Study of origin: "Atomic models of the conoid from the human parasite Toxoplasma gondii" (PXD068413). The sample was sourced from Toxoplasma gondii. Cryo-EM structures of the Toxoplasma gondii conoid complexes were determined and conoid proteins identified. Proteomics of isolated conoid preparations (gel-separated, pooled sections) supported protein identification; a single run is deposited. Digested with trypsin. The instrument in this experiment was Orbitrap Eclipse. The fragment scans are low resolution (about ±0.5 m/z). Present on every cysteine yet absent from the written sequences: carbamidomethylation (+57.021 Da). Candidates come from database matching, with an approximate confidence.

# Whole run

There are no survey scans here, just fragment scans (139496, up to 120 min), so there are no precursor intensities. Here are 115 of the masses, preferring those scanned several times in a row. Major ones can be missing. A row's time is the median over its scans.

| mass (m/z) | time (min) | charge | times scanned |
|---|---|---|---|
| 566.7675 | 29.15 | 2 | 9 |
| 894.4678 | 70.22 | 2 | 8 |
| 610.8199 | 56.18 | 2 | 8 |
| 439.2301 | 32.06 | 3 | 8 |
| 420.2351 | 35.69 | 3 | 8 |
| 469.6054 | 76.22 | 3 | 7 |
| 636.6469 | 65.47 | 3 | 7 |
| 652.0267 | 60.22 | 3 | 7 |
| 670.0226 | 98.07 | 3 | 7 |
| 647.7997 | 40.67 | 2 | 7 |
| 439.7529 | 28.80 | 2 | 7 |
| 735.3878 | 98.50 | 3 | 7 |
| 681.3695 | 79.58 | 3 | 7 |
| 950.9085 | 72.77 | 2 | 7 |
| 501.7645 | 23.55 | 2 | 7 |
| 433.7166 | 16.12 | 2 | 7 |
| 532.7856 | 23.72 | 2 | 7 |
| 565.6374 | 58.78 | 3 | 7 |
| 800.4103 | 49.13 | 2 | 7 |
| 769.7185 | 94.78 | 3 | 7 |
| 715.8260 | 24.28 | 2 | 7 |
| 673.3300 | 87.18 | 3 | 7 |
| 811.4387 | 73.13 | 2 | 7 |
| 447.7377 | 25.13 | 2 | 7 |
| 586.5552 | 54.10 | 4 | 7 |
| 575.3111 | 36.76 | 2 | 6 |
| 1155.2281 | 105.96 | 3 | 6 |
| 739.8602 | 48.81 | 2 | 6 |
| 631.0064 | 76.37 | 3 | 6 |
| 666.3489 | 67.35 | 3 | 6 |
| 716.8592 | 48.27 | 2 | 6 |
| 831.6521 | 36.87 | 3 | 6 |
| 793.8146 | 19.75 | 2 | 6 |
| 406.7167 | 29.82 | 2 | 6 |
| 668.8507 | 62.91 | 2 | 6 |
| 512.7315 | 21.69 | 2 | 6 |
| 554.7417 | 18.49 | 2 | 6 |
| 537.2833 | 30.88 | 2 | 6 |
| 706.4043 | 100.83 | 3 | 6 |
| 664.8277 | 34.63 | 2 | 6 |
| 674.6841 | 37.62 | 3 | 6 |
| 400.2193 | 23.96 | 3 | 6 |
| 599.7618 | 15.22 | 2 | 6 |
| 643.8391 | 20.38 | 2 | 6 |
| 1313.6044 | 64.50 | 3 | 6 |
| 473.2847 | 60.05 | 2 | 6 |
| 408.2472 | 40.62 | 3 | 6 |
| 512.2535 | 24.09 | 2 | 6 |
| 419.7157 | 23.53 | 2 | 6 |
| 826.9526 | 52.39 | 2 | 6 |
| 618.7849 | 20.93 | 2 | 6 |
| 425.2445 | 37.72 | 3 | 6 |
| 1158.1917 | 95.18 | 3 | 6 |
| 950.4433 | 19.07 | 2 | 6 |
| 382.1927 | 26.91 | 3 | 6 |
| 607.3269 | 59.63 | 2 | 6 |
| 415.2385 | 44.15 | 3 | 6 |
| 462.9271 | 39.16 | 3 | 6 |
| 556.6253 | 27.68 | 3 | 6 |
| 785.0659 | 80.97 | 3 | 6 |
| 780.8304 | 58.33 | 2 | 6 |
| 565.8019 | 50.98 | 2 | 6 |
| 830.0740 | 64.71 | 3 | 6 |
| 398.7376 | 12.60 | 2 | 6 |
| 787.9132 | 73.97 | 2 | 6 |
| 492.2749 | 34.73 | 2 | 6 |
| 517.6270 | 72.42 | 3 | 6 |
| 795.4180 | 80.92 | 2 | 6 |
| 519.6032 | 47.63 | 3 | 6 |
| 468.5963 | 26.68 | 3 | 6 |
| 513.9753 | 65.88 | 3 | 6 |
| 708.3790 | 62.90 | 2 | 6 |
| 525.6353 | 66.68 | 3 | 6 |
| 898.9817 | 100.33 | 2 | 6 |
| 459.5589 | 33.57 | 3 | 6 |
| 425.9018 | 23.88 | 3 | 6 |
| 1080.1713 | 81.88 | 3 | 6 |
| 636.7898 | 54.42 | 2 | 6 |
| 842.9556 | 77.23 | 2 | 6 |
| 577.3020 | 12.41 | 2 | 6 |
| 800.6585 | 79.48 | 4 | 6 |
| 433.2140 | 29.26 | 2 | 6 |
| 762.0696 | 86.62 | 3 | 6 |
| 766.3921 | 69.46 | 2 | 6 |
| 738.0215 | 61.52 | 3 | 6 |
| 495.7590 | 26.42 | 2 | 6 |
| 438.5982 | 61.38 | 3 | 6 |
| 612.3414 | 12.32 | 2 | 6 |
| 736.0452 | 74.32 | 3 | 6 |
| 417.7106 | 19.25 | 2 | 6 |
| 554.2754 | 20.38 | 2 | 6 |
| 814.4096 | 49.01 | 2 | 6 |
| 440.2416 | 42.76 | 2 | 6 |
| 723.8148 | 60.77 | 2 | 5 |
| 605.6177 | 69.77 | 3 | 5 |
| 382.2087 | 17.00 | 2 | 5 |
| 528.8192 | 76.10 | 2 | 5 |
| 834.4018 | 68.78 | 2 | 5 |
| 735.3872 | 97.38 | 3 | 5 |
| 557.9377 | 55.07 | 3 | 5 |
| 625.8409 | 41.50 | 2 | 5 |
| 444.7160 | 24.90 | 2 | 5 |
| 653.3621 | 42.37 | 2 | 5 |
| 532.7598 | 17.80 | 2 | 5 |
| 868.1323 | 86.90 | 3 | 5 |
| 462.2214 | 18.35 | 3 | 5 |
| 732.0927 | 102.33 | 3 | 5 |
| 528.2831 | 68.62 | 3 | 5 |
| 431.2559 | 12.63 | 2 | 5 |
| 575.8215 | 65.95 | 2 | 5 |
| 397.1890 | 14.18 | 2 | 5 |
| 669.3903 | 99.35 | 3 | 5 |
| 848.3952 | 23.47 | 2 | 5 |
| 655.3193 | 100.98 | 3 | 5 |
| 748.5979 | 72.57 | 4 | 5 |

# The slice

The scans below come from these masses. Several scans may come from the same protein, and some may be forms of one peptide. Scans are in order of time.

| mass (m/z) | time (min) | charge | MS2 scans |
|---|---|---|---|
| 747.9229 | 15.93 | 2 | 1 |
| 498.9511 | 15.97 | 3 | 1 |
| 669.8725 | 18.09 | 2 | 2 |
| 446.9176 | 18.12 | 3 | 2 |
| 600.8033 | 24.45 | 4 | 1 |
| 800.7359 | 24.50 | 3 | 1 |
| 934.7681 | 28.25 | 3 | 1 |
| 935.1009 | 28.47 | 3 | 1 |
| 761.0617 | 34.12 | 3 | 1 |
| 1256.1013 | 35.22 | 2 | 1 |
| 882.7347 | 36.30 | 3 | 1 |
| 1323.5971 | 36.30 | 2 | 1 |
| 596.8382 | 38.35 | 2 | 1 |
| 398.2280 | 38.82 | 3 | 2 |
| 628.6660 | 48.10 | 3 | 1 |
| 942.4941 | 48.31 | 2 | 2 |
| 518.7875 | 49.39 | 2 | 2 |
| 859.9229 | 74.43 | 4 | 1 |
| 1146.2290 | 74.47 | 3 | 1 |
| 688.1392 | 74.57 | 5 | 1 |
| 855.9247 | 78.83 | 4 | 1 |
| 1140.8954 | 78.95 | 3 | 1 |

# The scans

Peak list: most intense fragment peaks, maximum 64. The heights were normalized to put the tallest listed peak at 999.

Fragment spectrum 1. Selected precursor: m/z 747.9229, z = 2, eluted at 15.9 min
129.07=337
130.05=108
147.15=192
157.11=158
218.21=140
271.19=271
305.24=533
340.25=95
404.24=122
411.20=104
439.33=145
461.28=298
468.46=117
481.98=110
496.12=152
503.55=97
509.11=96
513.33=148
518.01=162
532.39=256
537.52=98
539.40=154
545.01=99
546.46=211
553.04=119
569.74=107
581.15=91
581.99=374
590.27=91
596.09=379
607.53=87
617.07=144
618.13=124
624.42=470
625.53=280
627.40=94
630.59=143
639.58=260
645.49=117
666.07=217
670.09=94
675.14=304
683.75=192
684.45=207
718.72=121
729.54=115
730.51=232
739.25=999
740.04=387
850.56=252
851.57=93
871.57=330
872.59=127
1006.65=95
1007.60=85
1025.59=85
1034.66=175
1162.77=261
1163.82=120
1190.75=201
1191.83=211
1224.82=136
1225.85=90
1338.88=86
Peptide call: RNPAGKPELAGVSAK 0.99
From: Uncharacterized protein (TGRH88_045330, A0A7J6K0H0)
Assignments:
- prec-H2O++, 739.25
- y_3, 305.24
- b_6, 624.42
- b_12++, 596.09
- a_1 or y_1-H2O, 129.07
- y_9, 871.57
- b_14++, 675.14
- y_5, 461.28
- b_2, 271.19
- a_12, 1162.77
- b_13++, 639.58
- y_6, 532.39
- b_8, 850.56
- b_12, 1190.75
- y_1, 147.15
- b_10, 1034.66
- b_10++, 518.01
- b_4, 439.33
- y_2, 218.21
- y_13, 1224.82
- y_9 13C, 872.59
- y_4, 404.24
- y_7, 645.49
- a_3, 340.25
- a_10, 1006.65
- y_14++, 670.09
- b_8 13C, 851.57
- y_13 13C, 1225.85
- y_14, 1338.88

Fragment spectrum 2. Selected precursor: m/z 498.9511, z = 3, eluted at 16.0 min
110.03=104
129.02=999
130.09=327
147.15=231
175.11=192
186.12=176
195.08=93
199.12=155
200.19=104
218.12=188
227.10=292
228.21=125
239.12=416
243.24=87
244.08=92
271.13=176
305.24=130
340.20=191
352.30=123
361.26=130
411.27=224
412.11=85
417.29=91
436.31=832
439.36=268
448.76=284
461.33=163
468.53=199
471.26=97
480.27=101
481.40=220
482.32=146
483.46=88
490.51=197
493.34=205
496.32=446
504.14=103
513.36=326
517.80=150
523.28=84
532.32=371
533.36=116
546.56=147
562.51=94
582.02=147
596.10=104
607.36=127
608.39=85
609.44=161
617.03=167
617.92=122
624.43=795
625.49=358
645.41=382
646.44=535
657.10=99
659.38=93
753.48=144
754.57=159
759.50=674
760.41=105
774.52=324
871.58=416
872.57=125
The same neutral mass as scan 1, at another charge and at about the same time. The peaks in common include scan 1's b_12++, y_1, y_2, y_3, y_5, y_6, y_7 and y_9.
Peptide call: RNPAGKPELAGVSAK 0.99
From: Uncharacterized protein (TGRH88_045330, A0A7J6K0H0)
Assignments:
- a_1 or y_1-H2O, 129.02
- y_9++, 436.31
- b_6, 624.43
- b_5, 496.32
- y_9, 871.58
- y_7, 645.41
- y_6, 532.32
- b_6 13C, 625.49
- y_8, 774.52
- b_4, 439.36
- y_1, 147.15
- a_4, 411.27
- prec-H2O+++, 493.34
- y_2, 218.12
- b_2, 271.13
- y_5, 461.33
- b_10++, 517.80
- b_11++, 546.56
- b_7++, 361.26
- y_3, 305.24
- b_6-NH3, 607.36
- y_9 13C, 872.57
- y_6 13C, 533.36
- b_12++, 596.10
- a_2, 243.24

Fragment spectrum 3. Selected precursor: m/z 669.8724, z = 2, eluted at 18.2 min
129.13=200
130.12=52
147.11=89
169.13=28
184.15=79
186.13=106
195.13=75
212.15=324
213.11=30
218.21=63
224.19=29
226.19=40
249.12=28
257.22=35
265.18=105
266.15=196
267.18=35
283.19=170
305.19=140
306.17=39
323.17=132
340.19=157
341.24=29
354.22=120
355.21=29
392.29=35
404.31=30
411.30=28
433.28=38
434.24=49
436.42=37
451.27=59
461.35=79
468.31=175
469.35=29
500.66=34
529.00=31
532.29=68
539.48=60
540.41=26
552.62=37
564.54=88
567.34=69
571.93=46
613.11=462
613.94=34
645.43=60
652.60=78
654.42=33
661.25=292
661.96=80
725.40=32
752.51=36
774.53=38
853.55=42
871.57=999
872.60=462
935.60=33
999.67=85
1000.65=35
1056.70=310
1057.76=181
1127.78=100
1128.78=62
Relative to scan 1, this peptide measures about 156.10 Da lighter. Shared peaks include that scan's y_1, y_2, y_3, y_4, y_5, y_6, y_7 and y_9. Moved by the same mass: that scan's b_4 to 283.19 (b_3 here), b_6 to 468.31 (b_5 here).
Peptide call: NPAGKPELAGVSAK 0.99
From: Uncharacterized protein (TGRH88_045330, A0A7J6K0H0)
Assignments:
- y_9, 871.57
- y_13++, 613.11
- y_9 13C, 872.60
- b_2, 212.15
- y_11, 1056.70
- prec-H2O++, 661.25
- y_1-H2O, 129.13
- b_3-NH3, 266.15
- y_11 13C, 1057.76
- b_5, 468.31
- b_3, 283.19
- b_4, 340.19
- y_3, 305.19
- b_4-NH3, 323.17
- b_3-H2O, 265.18
- y_12, 1127.78
- y_1, 147.11
- y_12++, 564.54
- y_10, 999.67
- a_2, 184.15
- y_5, 461.35
- b_2-NH3, 195.13
- y_6, 532.29
- y_2, 218.21
- y_12 13C, 1128.78
- y_7, 645.43
- b_5-NH3, 451.27
- y_9-H2O, 853.55
- y_8, 774.53
- y_9++, 436.42
- y_10 13C, 1000.65
- b_10, 935.60
- y_11++, 529.00
- y_4, 404.31
- b_5 13C, 469.35

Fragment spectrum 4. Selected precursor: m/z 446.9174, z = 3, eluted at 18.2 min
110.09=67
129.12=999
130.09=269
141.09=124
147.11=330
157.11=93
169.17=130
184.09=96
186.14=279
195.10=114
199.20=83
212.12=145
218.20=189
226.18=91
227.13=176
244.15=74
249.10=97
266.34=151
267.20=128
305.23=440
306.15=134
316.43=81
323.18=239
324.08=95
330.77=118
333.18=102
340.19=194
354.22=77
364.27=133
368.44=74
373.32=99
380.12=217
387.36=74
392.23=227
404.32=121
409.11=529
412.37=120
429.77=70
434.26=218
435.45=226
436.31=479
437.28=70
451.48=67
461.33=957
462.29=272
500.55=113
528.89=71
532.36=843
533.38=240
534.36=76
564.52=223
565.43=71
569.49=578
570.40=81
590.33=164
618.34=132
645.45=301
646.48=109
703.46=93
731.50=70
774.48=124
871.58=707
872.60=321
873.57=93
The same neutral mass as scan 3, in a different charge state and at about the same time. The peaks in common include scan 3's y_5, y_6, y_7, y_8, y_9, y_9++, y_11++ and y_12++.
Peptide call: NPAGKPELAGVSAK 0.99
From: Uncharacterized protein (TGRH88_045330, A0A7J6K0H0)
Assignments:
- y_1-H2O, 129.12
- y_5, 461.33
- y_6, 532.36
- y_9, 871.58
- y_13+++, 409.11
- y_9++, 436.31
- y_3, 305.23
- y_1, 147.11
- y_9 13C, 872.60
- y_7, 645.45
- y_5 13C, 462.29
- y_6 13C, 533.38
- b_4-NH3 or y_7++, 323.18
- y_12++, 564.52
- b_4, 340.19
- y_2, 218.20
- b_2, 212.12
- y_8, 774.48
- y_4, 404.32
- b_2-NH3, 195.10
- y_10++, 500.55
- y_7 13C, 646.48
- a_2, 184.09
- y_4-NH3, 387.36
- y_11++, 528.89

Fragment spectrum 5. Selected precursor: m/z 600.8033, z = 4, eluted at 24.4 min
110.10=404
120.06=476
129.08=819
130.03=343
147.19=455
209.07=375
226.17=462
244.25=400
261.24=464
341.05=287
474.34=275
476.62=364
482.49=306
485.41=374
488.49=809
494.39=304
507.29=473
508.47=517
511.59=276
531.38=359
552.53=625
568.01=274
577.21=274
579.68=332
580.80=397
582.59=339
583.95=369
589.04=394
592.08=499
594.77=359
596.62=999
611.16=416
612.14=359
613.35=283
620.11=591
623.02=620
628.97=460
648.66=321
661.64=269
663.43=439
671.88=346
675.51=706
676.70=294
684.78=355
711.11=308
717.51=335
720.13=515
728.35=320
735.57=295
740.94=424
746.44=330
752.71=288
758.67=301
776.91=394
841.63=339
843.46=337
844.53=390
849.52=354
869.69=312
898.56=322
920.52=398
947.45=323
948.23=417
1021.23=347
Peptide call: ESVRENQHGSDKLAGEGVFVNK 0.99
From: Uncharacterized protein (TGRH88_045330, A0A7J6K0H0)
Assignments:
- prec-H2O++++, 596.62
- immonium F, 120.06
- y_4, 507.29
- y_2, 261.24
- y_1, 147.19
- y_6, 663.43
- b_13++, 740.94
- immonium H, 110.10
- y_9, 920.52
- y_8, 849.52
- b_19++, 1021.23
- b_7 or y_16++, 843.46
- b_18++, 947.45
- b_16++, 869.69
- y_14++, 711.11
- y_14+++, 474.34

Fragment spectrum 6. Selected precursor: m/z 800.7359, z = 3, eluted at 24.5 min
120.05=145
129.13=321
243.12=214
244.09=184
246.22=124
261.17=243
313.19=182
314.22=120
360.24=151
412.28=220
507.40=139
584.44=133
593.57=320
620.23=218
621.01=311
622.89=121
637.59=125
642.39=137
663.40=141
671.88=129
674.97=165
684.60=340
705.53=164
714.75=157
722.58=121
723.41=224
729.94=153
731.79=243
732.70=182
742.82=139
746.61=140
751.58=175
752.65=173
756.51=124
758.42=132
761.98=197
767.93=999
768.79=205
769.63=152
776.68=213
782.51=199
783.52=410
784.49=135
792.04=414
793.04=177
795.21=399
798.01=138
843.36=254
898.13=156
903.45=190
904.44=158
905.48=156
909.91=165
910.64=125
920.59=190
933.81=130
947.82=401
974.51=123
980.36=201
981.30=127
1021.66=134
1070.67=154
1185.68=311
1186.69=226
Same neutral mass as scan 5, at another charge and at about the same time. Recurring here: scan 5's b_18++, y_2, y_4, y_6 and y_9.
Peptide call: ESVRENQHGSDKLAGEGVFVNK 0.99
From: Uncharacterized protein (TGRH88_045330, A0A7J6K0H0)
Assignments:
- b_18++, 947.82
- b_12++, 684.60
- y_1-H2O, 129.13
- b_7 or y_16++, 843.36
- y_2, 261.17
- b_11++, 620.23
- y_2-H2O, 243.12
- b_14++, 776.68
- b_8, 980.36
- y_9-NH3, 903.45
- y_9, 920.59
- b_17++, 898.13
- b_20++, 1070.67
- y_3, 360.24
- immonium F, 120.05
- y_6, 663.40
- y_4, 507.40
- b_8 13C, 981.30

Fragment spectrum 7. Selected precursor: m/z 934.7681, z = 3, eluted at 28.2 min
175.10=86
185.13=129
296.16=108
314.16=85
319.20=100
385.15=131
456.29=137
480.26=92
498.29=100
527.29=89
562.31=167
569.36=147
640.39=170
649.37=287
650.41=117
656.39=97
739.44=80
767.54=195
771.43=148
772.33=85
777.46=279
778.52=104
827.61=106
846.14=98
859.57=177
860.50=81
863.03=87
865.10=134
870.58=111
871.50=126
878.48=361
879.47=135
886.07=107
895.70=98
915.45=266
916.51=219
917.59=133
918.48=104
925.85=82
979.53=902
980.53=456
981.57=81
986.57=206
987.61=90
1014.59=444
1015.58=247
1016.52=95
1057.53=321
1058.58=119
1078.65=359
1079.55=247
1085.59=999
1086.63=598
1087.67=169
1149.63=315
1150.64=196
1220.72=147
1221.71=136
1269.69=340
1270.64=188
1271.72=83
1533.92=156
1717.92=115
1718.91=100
Peptide call: RNQQEDSGVAPSPSEAAVTTQSGGEGSR 0.99
From: Uncharacterized protein (TGRH88_045330, A0A7J6K0H0)
Assignments:
- b_10, 1085.59
- y_10, 979.53
- b_10 13C, 1086.63
- y_10 13C, 980.53
- b_9, 1014.59
- y_9, 878.48
- y_11, 1078.65
- b_12, 1269.69
- y_12, 1149.63
- y_7, 649.37
- y_8, 777.46
- b_8, 915.45
- b_9 13C, 1015.58
- y_11 13C, 1079.55
- a_9, 986.57
- y_12 13C, 1150.64
- y_16++, 767.54
- b_12 13C, 1270.64
- y_18++, 859.57
- y_6, 562.31
- y_16, 1533.92
- b_6, 771.43
- y_13, 1220.72
- y_13 13C, 1221.71
- y_9 13C, 879.47
- y_7 13C, 650.41
- y_18, 1717.92
- y_19-H2O++, 886.07
- b_16++, 827.61
- y_8 13C, 778.52
- y_3, 319.20
- y_18 13C, 1718.91
- b_5, 656.39
- b_4, 527.29
- b_17++, 863.03
- y_1, 175.10
- b_6 13C, 772.33

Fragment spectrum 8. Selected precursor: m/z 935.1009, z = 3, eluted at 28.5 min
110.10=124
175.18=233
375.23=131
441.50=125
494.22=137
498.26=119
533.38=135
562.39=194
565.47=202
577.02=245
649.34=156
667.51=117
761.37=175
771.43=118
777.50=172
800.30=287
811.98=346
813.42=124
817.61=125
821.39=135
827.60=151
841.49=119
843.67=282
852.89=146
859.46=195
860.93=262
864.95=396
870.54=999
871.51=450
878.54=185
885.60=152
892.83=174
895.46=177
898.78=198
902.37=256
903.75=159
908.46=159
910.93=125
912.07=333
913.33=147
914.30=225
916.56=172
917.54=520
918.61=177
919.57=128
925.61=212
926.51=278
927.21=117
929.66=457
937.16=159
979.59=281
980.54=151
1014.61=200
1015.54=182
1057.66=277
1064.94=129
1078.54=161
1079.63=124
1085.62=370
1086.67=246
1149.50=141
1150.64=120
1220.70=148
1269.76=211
Peptide call: RNQQEDSGVAPSPSEAAVTTQSGGEGSR picked at isotope +1 0.90
From: Uncharacterized protein (TGRH88_045330, A0A7J6K0H0)
Assignments:
- b_10, 1085.62
- b_18++, 912.07
- y_10, 979.59
- a_10, 1057.66
- b_10 13C, 1086.67
- y_1, 175.18
- b_12, 1269.76
- b_9, 1014.61
- y_18++, 859.46
- y_6, 562.39
- y_9, 878.54
- y_8, 777.50
- y_11, 1078.54
- b_18-H2O++, 903.75
- y_7, 649.34
- b_16++, 827.60
- y_10 13C, 980.54
- y_13, 1220.70
- y_11 13C, 1079.63
- b_7-NH3, 841.49
- b_6, 771.43

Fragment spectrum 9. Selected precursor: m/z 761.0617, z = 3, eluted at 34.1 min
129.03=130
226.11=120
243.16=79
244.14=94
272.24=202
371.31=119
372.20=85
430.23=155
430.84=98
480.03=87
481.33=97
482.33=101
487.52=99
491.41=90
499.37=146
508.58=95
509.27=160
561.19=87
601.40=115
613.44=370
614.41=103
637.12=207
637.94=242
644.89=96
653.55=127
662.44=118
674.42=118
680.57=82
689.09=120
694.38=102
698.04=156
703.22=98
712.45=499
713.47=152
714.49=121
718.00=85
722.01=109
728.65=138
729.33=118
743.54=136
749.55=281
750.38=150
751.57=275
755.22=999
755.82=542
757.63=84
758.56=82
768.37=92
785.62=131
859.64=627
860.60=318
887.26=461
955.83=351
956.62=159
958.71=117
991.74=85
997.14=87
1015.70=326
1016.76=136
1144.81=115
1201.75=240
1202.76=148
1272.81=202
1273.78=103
Peptide call: ENQHGSDKLAGEGVFVNKVPR 0.99
From: Uncharacterized protein (TGRH88_045330, A0A7J6K0H0)
Assignments:
- prec-H2O+++, 755.22
- y_7, 859.64
- y_6, 712.45
- y_17++, 887.26
- y_5, 613.44
- y_18++, 955.83
- y_9, 1015.70
- y_7 13C, 860.60
- y_11, 1201.75
- y_12++, 637.12
- y_12, 1272.81
- y_2, 272.24
- b_4, 509.27
- y_6 13C, 713.47
- y_11 13C, 1202.76
- y_4, 499.37
- y_9 13C, 1016.76
- b_15++, 785.62
- b_13-H2O++, 653.55
- b_2-H2O, 226.11
- y_3, 371.31
- b_13++, 662.44
- y_8, 958.71
- y_10, 1144.81
- y_11++, 601.40
- y_12 13C, 1273.78
- y_5 13C, 614.41
- y_4-NH3, 482.33
- a_4 or y_4-H2O, 481.33
- y_9++, 508.58
- b_2, 244.14
- b_7, 768.37
- y_8++, 480.03
- y_14++, 757.63

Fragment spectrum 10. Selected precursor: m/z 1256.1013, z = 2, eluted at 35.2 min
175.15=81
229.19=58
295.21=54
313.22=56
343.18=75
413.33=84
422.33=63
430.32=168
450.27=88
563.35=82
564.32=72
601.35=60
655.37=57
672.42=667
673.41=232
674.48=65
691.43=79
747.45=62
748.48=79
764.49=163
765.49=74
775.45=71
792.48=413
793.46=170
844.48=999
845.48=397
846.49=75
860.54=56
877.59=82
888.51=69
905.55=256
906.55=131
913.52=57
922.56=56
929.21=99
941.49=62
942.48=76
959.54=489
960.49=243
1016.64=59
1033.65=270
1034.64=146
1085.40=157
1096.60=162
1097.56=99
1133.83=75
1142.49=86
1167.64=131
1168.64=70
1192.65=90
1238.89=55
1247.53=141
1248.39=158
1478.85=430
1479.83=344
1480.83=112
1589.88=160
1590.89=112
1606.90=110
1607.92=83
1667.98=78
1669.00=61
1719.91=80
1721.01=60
Peptide call: VENPTNHIQPTLAHN(deam)GDAGNPASR 0.98
From: Uncharacterized protein (TGRH88_045330, A0A7J6K0H0)
Assignments:
- y_9, 844.48
- y_7, 672.42
- y_10, 959.54
- y_15, 1478.85
- b_7, 792.48
- y_9 13C, 845.48
- y_15 13C, 1479.83
- b_9, 1033.65
- b_8, 905.55
- y_10 13C, 960.49
- y_7 13C, 673.41
- b_7 13C, 793.46
- y_4, 430.32
- a_7, 764.49
- y_11, 1096.60
- y_16-NH3, 1589.88
- y_21++, 1085.40
- b_9 13C, 1034.64
- prec-H2O++, 1247.53
- b_8 13C, 906.55
- y_12, 1167.64
- y_16-NH3 13C, 1590.89
- y_16, 1606.90
- y_18++, 929.21
- y_11 13C, 1097.56
- y_22++, 1142.49
- y_4-NH3, 413.33
- y_16 13C, 1607.92
- a_8, 877.59
- y_1, 175.15
- y_17, 1719.91
- y_14++, 691.43
- b_15, 1667.98
- y_10-NH3, 942.48
- b_3, 343.18
- b_7-NH3, 775.45
- y_12 13C, 1168.64
- b_8-NH3, 888.51
- b_4-H2O, 422.33
- y_10-H2O, 941.49
- b_15 13C, 1669.00
- y_17 13C, 1721.01
- y_6, 601.35
- b_9-NH3, 1016.64
- b_2, 229.19
- b_6, 655.37
- y_17++, 860.54

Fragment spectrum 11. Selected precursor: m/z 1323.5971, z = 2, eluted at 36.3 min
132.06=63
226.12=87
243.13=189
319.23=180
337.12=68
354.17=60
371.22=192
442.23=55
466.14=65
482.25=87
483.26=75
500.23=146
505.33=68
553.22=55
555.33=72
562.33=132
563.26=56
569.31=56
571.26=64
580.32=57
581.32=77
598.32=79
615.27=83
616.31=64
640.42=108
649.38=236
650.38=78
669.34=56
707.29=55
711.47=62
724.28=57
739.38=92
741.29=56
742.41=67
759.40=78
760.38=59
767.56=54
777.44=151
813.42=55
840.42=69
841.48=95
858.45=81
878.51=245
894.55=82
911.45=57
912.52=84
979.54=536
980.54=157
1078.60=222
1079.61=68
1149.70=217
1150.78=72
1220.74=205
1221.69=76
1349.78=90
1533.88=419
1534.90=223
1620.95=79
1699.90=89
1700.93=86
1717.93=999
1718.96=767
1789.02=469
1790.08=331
Compared with scan 7, this peptide measures about 156.10 Da lighter. The peaks in common include that scan's y_9, y_10, y_11, y_12, y_13, y_16, y_16++ and y_18. Moved by the same mass: scan 7's b_4 to 371.22 (b_3 here), b_5 to 500.23 (b_4 here), b_6 to 615.27 (b_5 here), b_9 to 858.45 (b_8 here).
Peptide call: NQQEDSGVAPSPSEAAVTTQSGGEGSR 0.99
From: Uncharacterized protein (TGRH88_045330, A0A7J6K0H0)
Assignments:
- y_18, 1717.93
- y_18 13C, 1718.96
- y_10, 979.54
- y_19, 1789.02
- y_16, 1533.88
- y_19 13C, 1790.08
- y_9, 878.51
- y_7, 649.38
- y_16 13C, 1534.90
- y_11, 1078.60
- y_12, 1149.70
- y_13, 1220.74
- b_3, 371.22
- b_2, 243.13
- y_3, 319.23
- y_10 13C, 980.54
- y_8, 777.44
- b_4, 500.23
- y_6, 562.33
- b_8-NH3, 841.48
- y_14, 1349.78
- y_18-H2O, 1699.90
- b_4-H2O, 482.25
- b_2-NH3, 226.12
- y_18-H2O 13C, 1700.93
- b_9-NH3, 912.52
- b_5, 615.27
- b_8, 858.45
- y_17, 1620.95
- b_5-NH3, 598.32
- y_7 13C, 650.38
- y_13 13C, 1221.69
- y_12 13C, 1150.78
- b_8-H2O, 840.42
- y_5, 505.33
- y_11 13C, 1079.61
- b_7-NH3, 742.41
- b_3-NH3, 354.17
- b_9-H2O, 911.45
- y_6 13C, 563.26
- b_7-H2O, 741.29
- y_16++, 767.56

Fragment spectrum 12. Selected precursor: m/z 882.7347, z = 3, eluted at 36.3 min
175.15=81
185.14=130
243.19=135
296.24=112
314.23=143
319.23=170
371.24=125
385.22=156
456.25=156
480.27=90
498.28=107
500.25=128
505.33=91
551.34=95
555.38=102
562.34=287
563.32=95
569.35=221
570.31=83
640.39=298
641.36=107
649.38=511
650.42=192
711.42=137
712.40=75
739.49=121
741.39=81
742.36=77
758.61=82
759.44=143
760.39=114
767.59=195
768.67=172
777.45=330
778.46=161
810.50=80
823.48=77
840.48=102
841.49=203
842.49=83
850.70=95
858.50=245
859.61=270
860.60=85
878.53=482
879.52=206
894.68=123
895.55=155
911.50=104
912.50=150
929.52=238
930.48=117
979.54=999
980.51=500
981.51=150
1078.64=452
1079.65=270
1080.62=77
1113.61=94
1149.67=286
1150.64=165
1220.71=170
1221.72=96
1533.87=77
The same neutral mass as scan 11, in a different charge state and at about the same time. The peaks in common include that scan's y_8, y_9, y_10, y_11, y_12, y_13, y_16 and y_16++.
Peptide call: NQQEDSGVAPSPSEAAVTTQSGGEGSR 0.99
From: Uncharacterized protein (TGRH88_045330, A0A7J6K0H0)
Assignments:
- y_10, 979.54
- y_7, 649.38
- y_10 13C, 980.51
- y_9, 878.53
- y_11, 1078.64
- y_8, 777.45
- b_13-H2O++, 640.39
- y_6, 562.34
- y_12, 1149.67
- y_18++, 859.61
- y_11 13C, 1079.65
- b_8, 858.50
- b_9, 929.52
- y_9 13C, 879.52
- b_8-NH3, 841.49
- y_16++, 767.59
- y_7 13C, 650.42
- y_3, 319.23
- y_13, 1220.71
- y_12 13C, 1150.64
- y_8 13C, 778.46
- b_9-NH3, 912.50
- b_7, 759.44
- b_2, 243.19
- b_4, 500.25
- b_3, 371.24
- b_9 13C, 930.48
- b_9-H2O, 911.50
- b_8-H2O, 840.48
- y_13 13C, 1221.72
- y_18-H2O++, 850.70
- y_6 13C, 563.32
- b_11, 1113.61
- y_5, 505.33
- b_8-NH3 13C, 842.49
- y_16-H2O++, 758.61
- y_1, 175.15
- b_7-H2O, 741.39
- y_16, 1533.87

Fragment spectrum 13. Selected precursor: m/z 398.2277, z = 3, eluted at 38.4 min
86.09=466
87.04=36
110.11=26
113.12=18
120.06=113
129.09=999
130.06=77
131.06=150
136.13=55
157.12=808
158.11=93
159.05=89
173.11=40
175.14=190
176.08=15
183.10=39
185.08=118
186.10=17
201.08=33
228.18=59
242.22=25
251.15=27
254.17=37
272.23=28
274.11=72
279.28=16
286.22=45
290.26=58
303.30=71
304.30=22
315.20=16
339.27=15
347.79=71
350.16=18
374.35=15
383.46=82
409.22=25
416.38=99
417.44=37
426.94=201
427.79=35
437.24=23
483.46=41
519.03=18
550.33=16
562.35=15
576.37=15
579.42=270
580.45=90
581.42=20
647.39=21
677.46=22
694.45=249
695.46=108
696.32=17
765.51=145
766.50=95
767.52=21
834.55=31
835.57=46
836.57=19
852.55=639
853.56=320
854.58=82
Peptide call: GVAISADYLKR 0.99
From: Uncharacterized protein (TGRH88_045330, A0A7J6K0H0)
Assignments:
- a_2, 129.09
- b_2, 157.12
- y_7, 852.55
- immonium L/I, 86.09
- y_7 13C, 853.56
- y_4, 579.42
- y_5, 694.45
- y_7++, 426.94
- y_1, 175.14
- y_6, 765.51
- y_5 13C, 695.46
- y_3, 416.38
- y_4 13C, 580.45
- y_6++, 383.46
- y_5++, 347.79
- y_2, 303.30
- b_3, 228.18
- y_4++, 290.26
- immonium Y, 136.13
- y_2-NH3, 286.22
- y_8++, 483.46
- y_3 13C, 417.44
- y_7-H2O, 834.55
- y_5-NH3, 677.46

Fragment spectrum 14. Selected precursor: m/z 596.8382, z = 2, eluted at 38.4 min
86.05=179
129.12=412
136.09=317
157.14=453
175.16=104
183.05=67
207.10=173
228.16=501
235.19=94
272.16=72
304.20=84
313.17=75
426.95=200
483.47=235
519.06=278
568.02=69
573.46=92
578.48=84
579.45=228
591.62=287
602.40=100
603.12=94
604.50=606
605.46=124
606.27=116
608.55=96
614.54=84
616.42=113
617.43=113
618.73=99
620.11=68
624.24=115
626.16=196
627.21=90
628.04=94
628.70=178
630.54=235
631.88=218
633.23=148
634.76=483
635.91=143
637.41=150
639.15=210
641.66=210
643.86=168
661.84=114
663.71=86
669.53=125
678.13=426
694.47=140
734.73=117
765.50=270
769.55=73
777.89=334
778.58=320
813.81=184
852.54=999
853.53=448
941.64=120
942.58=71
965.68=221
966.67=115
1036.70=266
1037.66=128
The same neutral mass as scan 13, at another charge and at about the same time. Shared peaks include scan 13's b_3, y_1, y_4, y_5, y_6, y_7, y_7++ and y_8++.
Peptide call: GVAISADYLKR 0.99
From: Uncharacterized protein (TGRH88_045330, A0A7J6K0H0)
Assignments:
- y_7, 852.54
- b_3, 228.16
- b_2, 157.14
- y_7 13C, 853.53
- a_2, 129.12
- immonium Y, 136.09
- y_9++, 519.06
- y_6, 765.50
- y_9, 1036.70
- y_8++, 483.47
- y_4, 579.45
- y_8, 965.68
- y_7++, 426.95
- immonium L/I, 86.05
- y_5, 694.47
- y_9 13C, 1037.66
- y_8 13C, 966.67
- y_1, 175.16
- b_7, 614.54
- a_4, 313.17

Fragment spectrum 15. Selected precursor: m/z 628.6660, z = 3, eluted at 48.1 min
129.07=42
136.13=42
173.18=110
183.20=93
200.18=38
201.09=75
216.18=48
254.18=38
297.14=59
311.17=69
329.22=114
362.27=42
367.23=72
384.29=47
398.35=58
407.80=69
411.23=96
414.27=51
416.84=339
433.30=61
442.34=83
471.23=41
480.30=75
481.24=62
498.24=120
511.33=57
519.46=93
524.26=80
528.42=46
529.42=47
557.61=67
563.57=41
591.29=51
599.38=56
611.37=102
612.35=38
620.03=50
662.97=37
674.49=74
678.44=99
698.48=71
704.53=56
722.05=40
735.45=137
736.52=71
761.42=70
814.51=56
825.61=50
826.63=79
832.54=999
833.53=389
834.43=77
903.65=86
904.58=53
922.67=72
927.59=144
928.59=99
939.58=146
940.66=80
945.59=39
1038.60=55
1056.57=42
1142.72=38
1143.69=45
Peptide call: ISAGISPAQNLPGSSAAGASK 0.99
From: Uncharacterized protein (TGRH88_045330, A0A7J6K0H0)
Assignments:
- y_10, 832.54
- y_10 13C, 833.53
- y_10++, 416.84
- b_10, 939.58
- y_11-H2O, 927.59
- y_9, 735.45
- b_4, 329.22
- a_2, 173.18
- y_11-H2O 13C, 928.59
- y_8, 678.44
- b_2-H2O, 183.20
- b_5, 442.34
- b_10 13C, 940.66
- y_9 13C, 736.52
- y_5, 433.30
- b_6-H2O, 511.33
- y_10-H2O, 814.51
- y_7, 591.29
- b_9, 825.61
- y_2-H2O, 216.18
- b_6, 529.42
- y_4, 362.27
- y_16++, 722.05
- y_11, 945.59
- b_3-H2O, 254.18

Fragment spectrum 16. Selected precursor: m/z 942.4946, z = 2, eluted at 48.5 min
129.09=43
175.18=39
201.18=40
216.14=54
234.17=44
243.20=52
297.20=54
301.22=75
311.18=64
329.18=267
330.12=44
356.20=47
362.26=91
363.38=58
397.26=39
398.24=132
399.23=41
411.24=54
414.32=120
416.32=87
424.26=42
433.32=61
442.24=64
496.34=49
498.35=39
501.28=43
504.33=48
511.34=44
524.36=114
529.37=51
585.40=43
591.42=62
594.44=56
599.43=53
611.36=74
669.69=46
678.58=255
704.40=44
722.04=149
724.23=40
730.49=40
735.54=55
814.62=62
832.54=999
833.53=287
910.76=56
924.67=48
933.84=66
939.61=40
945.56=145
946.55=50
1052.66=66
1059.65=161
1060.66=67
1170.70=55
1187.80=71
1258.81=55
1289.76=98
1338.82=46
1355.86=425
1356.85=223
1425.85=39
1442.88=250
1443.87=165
The same neutral mass as scan 15, in a different charge state and at about the same time. Shared peaks include scan 15's b_10, y_4, y_5, y_7, y_9, y_10, y_11 and y_16++.
Peptide call: ISAGISPAQNLPGSSAAGASK 0.99
From: Uncharacterized protein (TGRH88_045330, A0A7J6K0H0)
Assignments:
- y_10, 832.54
- y_15, 1355.86
- y_10 13C, 833.53
- b_4, 329.18
- y_8 or y_15++, 678.58
- y_16, 1442.88
- y_15 13C, 1356.85
- y_16 13C, 1443.87
- y_12, 1059.65
- y_16++, 722.04
- y_11, 945.56
- a_5, 414.32
- y_4, 362.26
- y_5-NH3, 416.32
- a_4, 301.22
- y_13, 1187.80
- y_12 13C, 1060.66
- b_11, 1052.66
- b_4-H2O, 311.18
- b_5, 442.24
- y_10-H2O, 814.62
- y_7, 591.42
- y_5, 433.32
- y_13++, 594.44
- y_13-NH3, 1170.70
- y_14, 1258.81
- y_9, 735.54
- y_2-H2O, 216.14
- b_6, 529.37
- y_11 13C, 946.55
- y_6, 504.33
- y_15-NH3, 1338.82
- y_2, 234.17
- b_6-H2O, 511.34
- a_6, 501.28
- b_5-H2O, 424.26
- b_2, 201.18
- b_10, 939.61
- y_16-NH3, 1425.85

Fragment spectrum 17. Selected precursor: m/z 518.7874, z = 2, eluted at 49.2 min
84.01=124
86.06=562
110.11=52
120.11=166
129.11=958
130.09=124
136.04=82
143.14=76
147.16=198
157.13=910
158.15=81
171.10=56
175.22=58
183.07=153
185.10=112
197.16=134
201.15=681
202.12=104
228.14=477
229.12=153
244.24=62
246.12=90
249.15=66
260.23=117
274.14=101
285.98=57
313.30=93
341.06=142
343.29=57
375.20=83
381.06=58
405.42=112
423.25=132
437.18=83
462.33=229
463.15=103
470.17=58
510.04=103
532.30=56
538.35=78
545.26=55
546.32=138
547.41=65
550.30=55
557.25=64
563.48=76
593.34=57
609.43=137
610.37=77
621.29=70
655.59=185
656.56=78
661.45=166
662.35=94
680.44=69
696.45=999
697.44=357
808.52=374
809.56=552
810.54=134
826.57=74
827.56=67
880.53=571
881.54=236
Against scan 13, this peptide measures about 156.10 Da lighter. The peaks in common include scan 13's b_2 and b_3. Moved by the same mass: that scan's y_2 to 147.16 (y_1 here), y_3 to 260.23 (y_2 here), y_4 to 423.25 (y_3 here), y_5 to 538.35 (y_4 here), y_6 to 609.43 (y_5 here).
Peptide call: GVAISADYLK 0.99
From: Uncharacterized protein (TGRH88_045330, A0A7J6K0H0)
Assignments:
- y_6, 696.45
- a_2, 129.11
- b_2, 157.13
- y_8, 880.53
- immonium L/I, 86.06
- y_7, 809.56
- b_3, 228.14
- y_6 13C, 697.44
- y_8 13C, 881.54
- y_1, 147.16
- y_5, 609.43
- y_7 13C, 810.54
- y_3, 423.25
- y_2, 260.23
- prec-H2O++, 510.04
- a_4, 313.30
- immonium Y, 136.04
- y_4, 538.35

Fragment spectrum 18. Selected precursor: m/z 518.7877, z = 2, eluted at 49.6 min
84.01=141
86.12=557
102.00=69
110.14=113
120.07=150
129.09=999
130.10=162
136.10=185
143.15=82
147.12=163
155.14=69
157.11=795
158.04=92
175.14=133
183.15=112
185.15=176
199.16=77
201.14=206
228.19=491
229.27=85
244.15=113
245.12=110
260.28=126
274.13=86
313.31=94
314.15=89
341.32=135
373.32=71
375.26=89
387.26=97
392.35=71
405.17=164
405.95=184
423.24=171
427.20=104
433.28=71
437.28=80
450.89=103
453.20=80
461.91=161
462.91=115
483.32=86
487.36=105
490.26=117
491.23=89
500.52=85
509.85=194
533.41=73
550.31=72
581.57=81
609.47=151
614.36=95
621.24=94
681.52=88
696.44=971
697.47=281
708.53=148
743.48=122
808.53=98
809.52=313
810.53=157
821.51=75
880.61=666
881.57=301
Same precursor as scan 17 and at about the same time. Recurring here: scan 17's b_3, y_1, y_2, y_3, y_5, y_6, y_7 and y_8.
Peptide call: GVAISADYLK 0.99
From: Uncharacterized protein (TGRH88_045330, A0A7J6K0H0)
Assignments:
- a_2, 129.09
- y_6, 696.44
- b_2, 157.11
- y_8, 880.61
- immonium L/I, 86.12
- b_3, 228.19
- y_7, 809.52
- y_8 13C, 881.57
- y_6 13C, 697.47
- prec-H2O++, 509.85
- immonium Y, 136.10
- y_3, 423.24
- y_1, 147.12
- y_7 13C, 810.53
- y_5, 609.47
- b_4, 341.32
- y_2, 260.28
- b_7, 614.36
- a_4, 313.31

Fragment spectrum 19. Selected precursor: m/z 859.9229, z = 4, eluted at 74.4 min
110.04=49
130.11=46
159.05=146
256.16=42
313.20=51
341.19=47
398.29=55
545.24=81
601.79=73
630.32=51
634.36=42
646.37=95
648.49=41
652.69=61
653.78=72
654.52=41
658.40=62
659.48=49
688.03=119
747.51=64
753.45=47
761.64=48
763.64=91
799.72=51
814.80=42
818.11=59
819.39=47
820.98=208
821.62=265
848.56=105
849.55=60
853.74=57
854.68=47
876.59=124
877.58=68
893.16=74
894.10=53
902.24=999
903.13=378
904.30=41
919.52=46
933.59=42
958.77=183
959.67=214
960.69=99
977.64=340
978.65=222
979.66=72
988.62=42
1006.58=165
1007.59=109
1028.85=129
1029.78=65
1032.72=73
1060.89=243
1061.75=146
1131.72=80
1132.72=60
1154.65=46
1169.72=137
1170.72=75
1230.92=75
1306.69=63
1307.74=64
Peptide call: GVVALAHDITPGWGM(ox)LPAEAQHYSATTSQQQR 0.99
From: Uncharacterized protein (TGRH88_045330, A0A7J6K0H0)
Assignments:
- b_18++ or y_16++, 902.24
- b_10, 977.64
- y_19++, 1060.89
- b_10 13C, 978.65
- b_10-H2O, 959.67
- y_22+++, 820.98
- y_17++, 958.77
- y_9, 1006.58
- immonium W, 159.05
- y_10, 1169.72
- b_9, 876.59
- b_14++, 688.03
- y_9 13C, 1007.59
- y_7, 848.56
- b_10-H2O 13C, 960.69
- y_5, 646.37
- b_8 or y_20-H2O+++, 763.64
- b_12, 1131.72
- y_10 13C, 1170.72
- b_9 13C, 877.58
- y_6, 747.51
- y_11 13C, 1307.74
- y_11, 1306.69
- y_7 13C, 849.55
- b_12 13C, 1132.72
- immonium H, 110.04
- b_15++, 761.64
- y_13++, 753.45
- y_8, 919.52
- y_9-H2O, 988.62
- b_3, 256.16
- b_7, 648.49

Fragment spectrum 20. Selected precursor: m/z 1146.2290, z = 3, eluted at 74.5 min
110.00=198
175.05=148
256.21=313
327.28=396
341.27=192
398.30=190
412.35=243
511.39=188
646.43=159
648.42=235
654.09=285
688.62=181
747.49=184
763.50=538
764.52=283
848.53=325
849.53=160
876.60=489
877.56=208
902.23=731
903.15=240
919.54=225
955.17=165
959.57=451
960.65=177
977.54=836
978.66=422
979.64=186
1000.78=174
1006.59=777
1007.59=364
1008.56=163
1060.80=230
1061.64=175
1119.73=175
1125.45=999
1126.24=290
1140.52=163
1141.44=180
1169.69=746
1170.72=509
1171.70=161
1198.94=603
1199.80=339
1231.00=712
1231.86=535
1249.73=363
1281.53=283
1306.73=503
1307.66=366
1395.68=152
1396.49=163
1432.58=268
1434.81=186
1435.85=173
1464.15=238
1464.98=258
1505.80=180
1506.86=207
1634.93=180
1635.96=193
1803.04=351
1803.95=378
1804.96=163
Same neutral mass as scan 19, at another charge and at about the same time. Recurring here: that scan's y_5, y_6, y_7, y_8, y_9, y_10, y_11 and y_19++.
Peptide call: GVVALAHDITPGWGM(ox)LPAEAQHYSATTSQQQR 0.99
From: Uncharacterized protein (TGRH88_045330, A0A7J6K0H0)
Assignments:
- b_10, 977.54
- y_9, 1006.59
- y_10, 1169.69
- b_18++ or y_16++, 902.23
- y_22++, 1231.00
- b_8, 763.50
- y_10 13C, 1170.72
- y_11, 1306.73
- b_9, 876.60
- b_10 13C, 978.66
- b_4, 327.28
- b_18 13C, 1803.95
- y_11 13C, 1307.66
- y_9 13C, 1007.59
- b_18, 1803.04
- y_7, 848.53
- b_3, 256.21
- y_11++, 654.09
- b_8 13C, 764.52
- y_23++, 1281.53
- a_5, 412.35
- y_26++, 1464.15
- b_7, 648.42
- y_19++, 1060.80
- y_8, 919.54
- b_9 13C, 877.56
- y_13 13C, 1506.86
- b_6, 511.39
- y_12, 1434.81
- y_6, 747.49
- y_13, 1505.80
- b_16 or y_14, 1634.93
- y_12 13C, 1435.85
- prec-H2O+++, 1140.52
- b_27++, 1396.49
- y_7 13C, 849.53
- y_5, 646.43

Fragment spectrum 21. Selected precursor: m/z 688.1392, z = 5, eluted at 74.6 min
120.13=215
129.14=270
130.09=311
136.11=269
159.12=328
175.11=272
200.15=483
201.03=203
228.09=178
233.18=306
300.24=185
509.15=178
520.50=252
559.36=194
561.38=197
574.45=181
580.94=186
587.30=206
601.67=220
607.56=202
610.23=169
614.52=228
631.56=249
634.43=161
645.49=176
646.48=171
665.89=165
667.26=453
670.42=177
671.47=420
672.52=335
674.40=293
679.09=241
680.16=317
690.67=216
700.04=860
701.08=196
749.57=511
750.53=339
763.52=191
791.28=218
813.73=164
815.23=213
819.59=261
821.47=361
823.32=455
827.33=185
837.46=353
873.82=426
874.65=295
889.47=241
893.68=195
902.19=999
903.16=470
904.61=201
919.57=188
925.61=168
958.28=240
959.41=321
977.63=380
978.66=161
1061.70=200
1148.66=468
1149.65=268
The same neutral mass as scan 20, at another charge and at about the same time. Recurring here: that scan's b_8, b_10 and y_8.
Peptide call: GVVALAHDITPGWGM(ox)LPAEAQHYSATTSQQQR 0.90
From: Uncharacterized protein (TGRH88_045330, A0A7J6K0H0)
Assignments:
- b_18++ or y_16++, 902.19
- b_10, 977.63
- immonium W, 159.12
- y_1, 175.11
- a_2, 129.14
- immonium Y, 136.11
- y_4, 559.36
- b_8, 763.52
- y_8, 919.57
- a_3, 228.09
- b_10 13C, 978.66

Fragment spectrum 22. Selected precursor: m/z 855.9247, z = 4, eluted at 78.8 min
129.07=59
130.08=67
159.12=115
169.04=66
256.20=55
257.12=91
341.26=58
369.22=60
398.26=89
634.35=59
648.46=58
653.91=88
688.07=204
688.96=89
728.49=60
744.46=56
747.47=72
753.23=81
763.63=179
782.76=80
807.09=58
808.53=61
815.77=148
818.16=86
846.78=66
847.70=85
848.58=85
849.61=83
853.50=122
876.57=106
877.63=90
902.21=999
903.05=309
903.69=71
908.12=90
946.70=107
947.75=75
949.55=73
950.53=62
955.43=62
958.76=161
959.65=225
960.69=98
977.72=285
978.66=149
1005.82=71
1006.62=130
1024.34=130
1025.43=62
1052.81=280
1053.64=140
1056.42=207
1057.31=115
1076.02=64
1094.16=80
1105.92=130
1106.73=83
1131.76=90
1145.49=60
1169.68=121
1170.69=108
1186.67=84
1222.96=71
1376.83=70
Compared with scan 19, the neutral mass is about 15.99 Da lighter. Shared peaks include scan 19's b_7, b_9, b_10, b_12, b_14++, y_6, y_9 and y_10. Shifted by that mass, divided by the ion's charge: that scan's y_19++ to 1052.81, y_22+++ to 815.77.
Peptide call: GVVALAHDITPGWGMLPAEAQHYSATTSQQQR 0.99
From: Uncharacterized protein (TGRH88_045330, A0A7J6K0H0)
Assignments:
- y_16++, 902.21
- b_10, 977.72
- y_19++, 1052.81
- b_10-H2O, 959.65
- b_14++, 688.07
- b_8, 763.63
- y_17++ or b_19++, 958.76
- b_10 13C, 978.66
- y_22+++, 815.77
- y_18++, 1024.34
- y_9, 1006.62
- y_15++, 853.50
- y_10, 1169.68
- immonium W, 159.12
- y_10 13C, 1170.69
- b_9, 876.57
- b_10-H2O 13C, 960.69
- b_12, 1131.76
- y_11++, 653.91
- y_14++, 818.16
- y_7 or a_9, 848.58
- y_6, 747.47
- y_22++, 1222.96
- b_7, 648.46
- b_3, 256.20

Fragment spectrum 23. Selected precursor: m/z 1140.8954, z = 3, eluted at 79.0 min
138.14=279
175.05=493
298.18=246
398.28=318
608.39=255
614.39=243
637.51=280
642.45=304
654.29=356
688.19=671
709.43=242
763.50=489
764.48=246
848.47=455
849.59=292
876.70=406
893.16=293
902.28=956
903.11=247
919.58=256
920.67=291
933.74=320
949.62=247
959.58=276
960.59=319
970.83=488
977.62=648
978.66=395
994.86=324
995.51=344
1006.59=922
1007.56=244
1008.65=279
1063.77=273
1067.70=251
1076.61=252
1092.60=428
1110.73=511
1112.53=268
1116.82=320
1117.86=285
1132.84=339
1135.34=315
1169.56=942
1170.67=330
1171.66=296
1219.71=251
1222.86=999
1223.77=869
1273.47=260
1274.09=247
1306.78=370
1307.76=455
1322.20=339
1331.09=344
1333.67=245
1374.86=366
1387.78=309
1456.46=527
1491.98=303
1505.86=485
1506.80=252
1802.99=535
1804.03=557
Same neutral mass as scan 22, in a different charge state and at about the same time. The peaks in common include that scan's b_8, b_9, b_10, b_14++, y_9, y_10, y_16++ and y_22++.
Peptide call: GVVALAHDITPGWGMLPAEAQHYSATTSQQQR 0.90
From: Uncharacterized protein (TGRH88_045330, A0A7J6K0H0)
Assignments:
- y_22++, 1222.86
- y_16++, 902.28
- y_10, 1169.56
- y_9, 1006.59
- b_14++, 688.19
- b_10, 977.62
- y_16 13C, 1804.03
- y_16, 1802.99
- y_1, 175.05
- b_8, 763.50
- y_13 or b_15, 1505.86
- y_7, 848.47
- b_9, 876.70
- b_10 13C, 978.66
- y_11, 1306.78
- b_14, 1374.86
- y_10 13C, 1170.67
- prec-H2O+++, 1135.34
- y_16-H2O++, 893.16
- y_7 13C, 849.59
- b_10-H2O, 959.58
- y_23++, 1273.47
- y_8, 919.58
- b_8 13C, 764.48
- y_9 13C, 1007.56

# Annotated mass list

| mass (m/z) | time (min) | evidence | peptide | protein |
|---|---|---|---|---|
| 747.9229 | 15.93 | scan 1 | RNPAGKPELAGVSAK | Uncharacterized protein (A0A7J6K0H0) |
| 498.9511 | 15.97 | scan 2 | RNPAGKPELAGVSAK | Uncharacterized protein (A0A7J6K0H0) |
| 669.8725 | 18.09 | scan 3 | NPAGKPELAGVSAK | Uncharacterized protein (A0A7J6K0H0) |
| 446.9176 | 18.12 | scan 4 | NPAGKPELAGVSAK | Uncharacterized protein (A0A7J6K0H0) |
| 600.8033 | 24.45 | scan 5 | ESVRENQHGSDKLAGEGVFVNK | Uncharacterized protein (A0A7J6K0H0) |
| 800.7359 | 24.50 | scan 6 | ESVRENQHGSDKLAGEGVFVNK | Uncharacterized protein (A0A7J6K0H0) |
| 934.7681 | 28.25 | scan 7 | RNQQEDSGVAPSPSEAAVTTQSGGEGSR | Uncharacterized protein (A0A7J6K0H0) |
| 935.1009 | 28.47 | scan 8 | RNQQEDSGVAPSPSEAAVTTQSGGEGSR picked at isotope +1 | Uncharacterized protein (A0A7J6K0H0) |
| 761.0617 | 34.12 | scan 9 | ENQHGSDKLAGEGVFVNKVPR | Uncharacterized protein (A0A7J6K0H0) |
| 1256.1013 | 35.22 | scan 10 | VENPTNHIQPTLAHN(deam)GDAGNPASR | Uncharacterized protein (A0A7J6K0H0) |
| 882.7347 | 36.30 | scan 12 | NQQEDSGVAPSPSEAAVTTQSGGEGSR | Uncharacterized protein (A0A7J6K0H0) |
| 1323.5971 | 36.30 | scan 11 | NQQEDSGVAPSPSEAAVTTQSGGEGSR | Uncharacterized protein (A0A7J6K0H0) |
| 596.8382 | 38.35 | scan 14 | GVAISADYLKR | Uncharacterized protein (A0A7J6K0H0) |
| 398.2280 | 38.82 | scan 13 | GVAISADYLKR | Uncharacterized protein (A0A7J6K0H0) |
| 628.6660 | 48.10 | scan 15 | ISAGISPAQNLPGSSAAGASK | Uncharacterized protein (A0A7J6K0H0) |
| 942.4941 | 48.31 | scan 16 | ISAGISPAQNLPGSSAAGASK | Uncharacterized protein (A0A7J6K0H0) |
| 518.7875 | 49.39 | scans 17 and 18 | GVAISADYLK | Uncharacterized protein (A0A7J6K0H0) |
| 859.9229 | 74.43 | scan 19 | GVVALAHDITPGWGM(ox)LPAEAQHYSATTSQQQR | Uncharacterized protein (A0A7J6K0H0) |
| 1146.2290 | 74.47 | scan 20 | GVVALAHDITPGWGM(ox)LPAEAQHYSATTSQQQR | Uncharacterized protein (A0A7J6K0H0) |
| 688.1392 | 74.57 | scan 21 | GVVALAHDITPGWGM(ox)LPAEAQHYSATTSQQQR | Uncharacterized protein (A0A7J6K0H0) |
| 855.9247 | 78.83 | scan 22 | GVVALAHDITPGWGMLPAEAQHYSATTSQQQR | Uncharacterized protein (A0A7J6K0H0) |
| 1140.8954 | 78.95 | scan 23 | GVVALAHDITPGWGMLPAEAQHYSATTSQQQR | Uncharacterized protein (A0A7J6K0H0) |

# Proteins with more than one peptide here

- Scans 1, 2, 3, 4, 5, 6, 7, 8, 9, 10, 11, 12, 13, 14, 15, 16, 17, 18, 19, 20, 21, 22 and 23: 11 peptides of Uncharacterized protein (TGRH88_045330, A0A7J6K0H0). These scans cover residues 184-207, 271-285, 301-391 and 398-422 of its 1816 residues.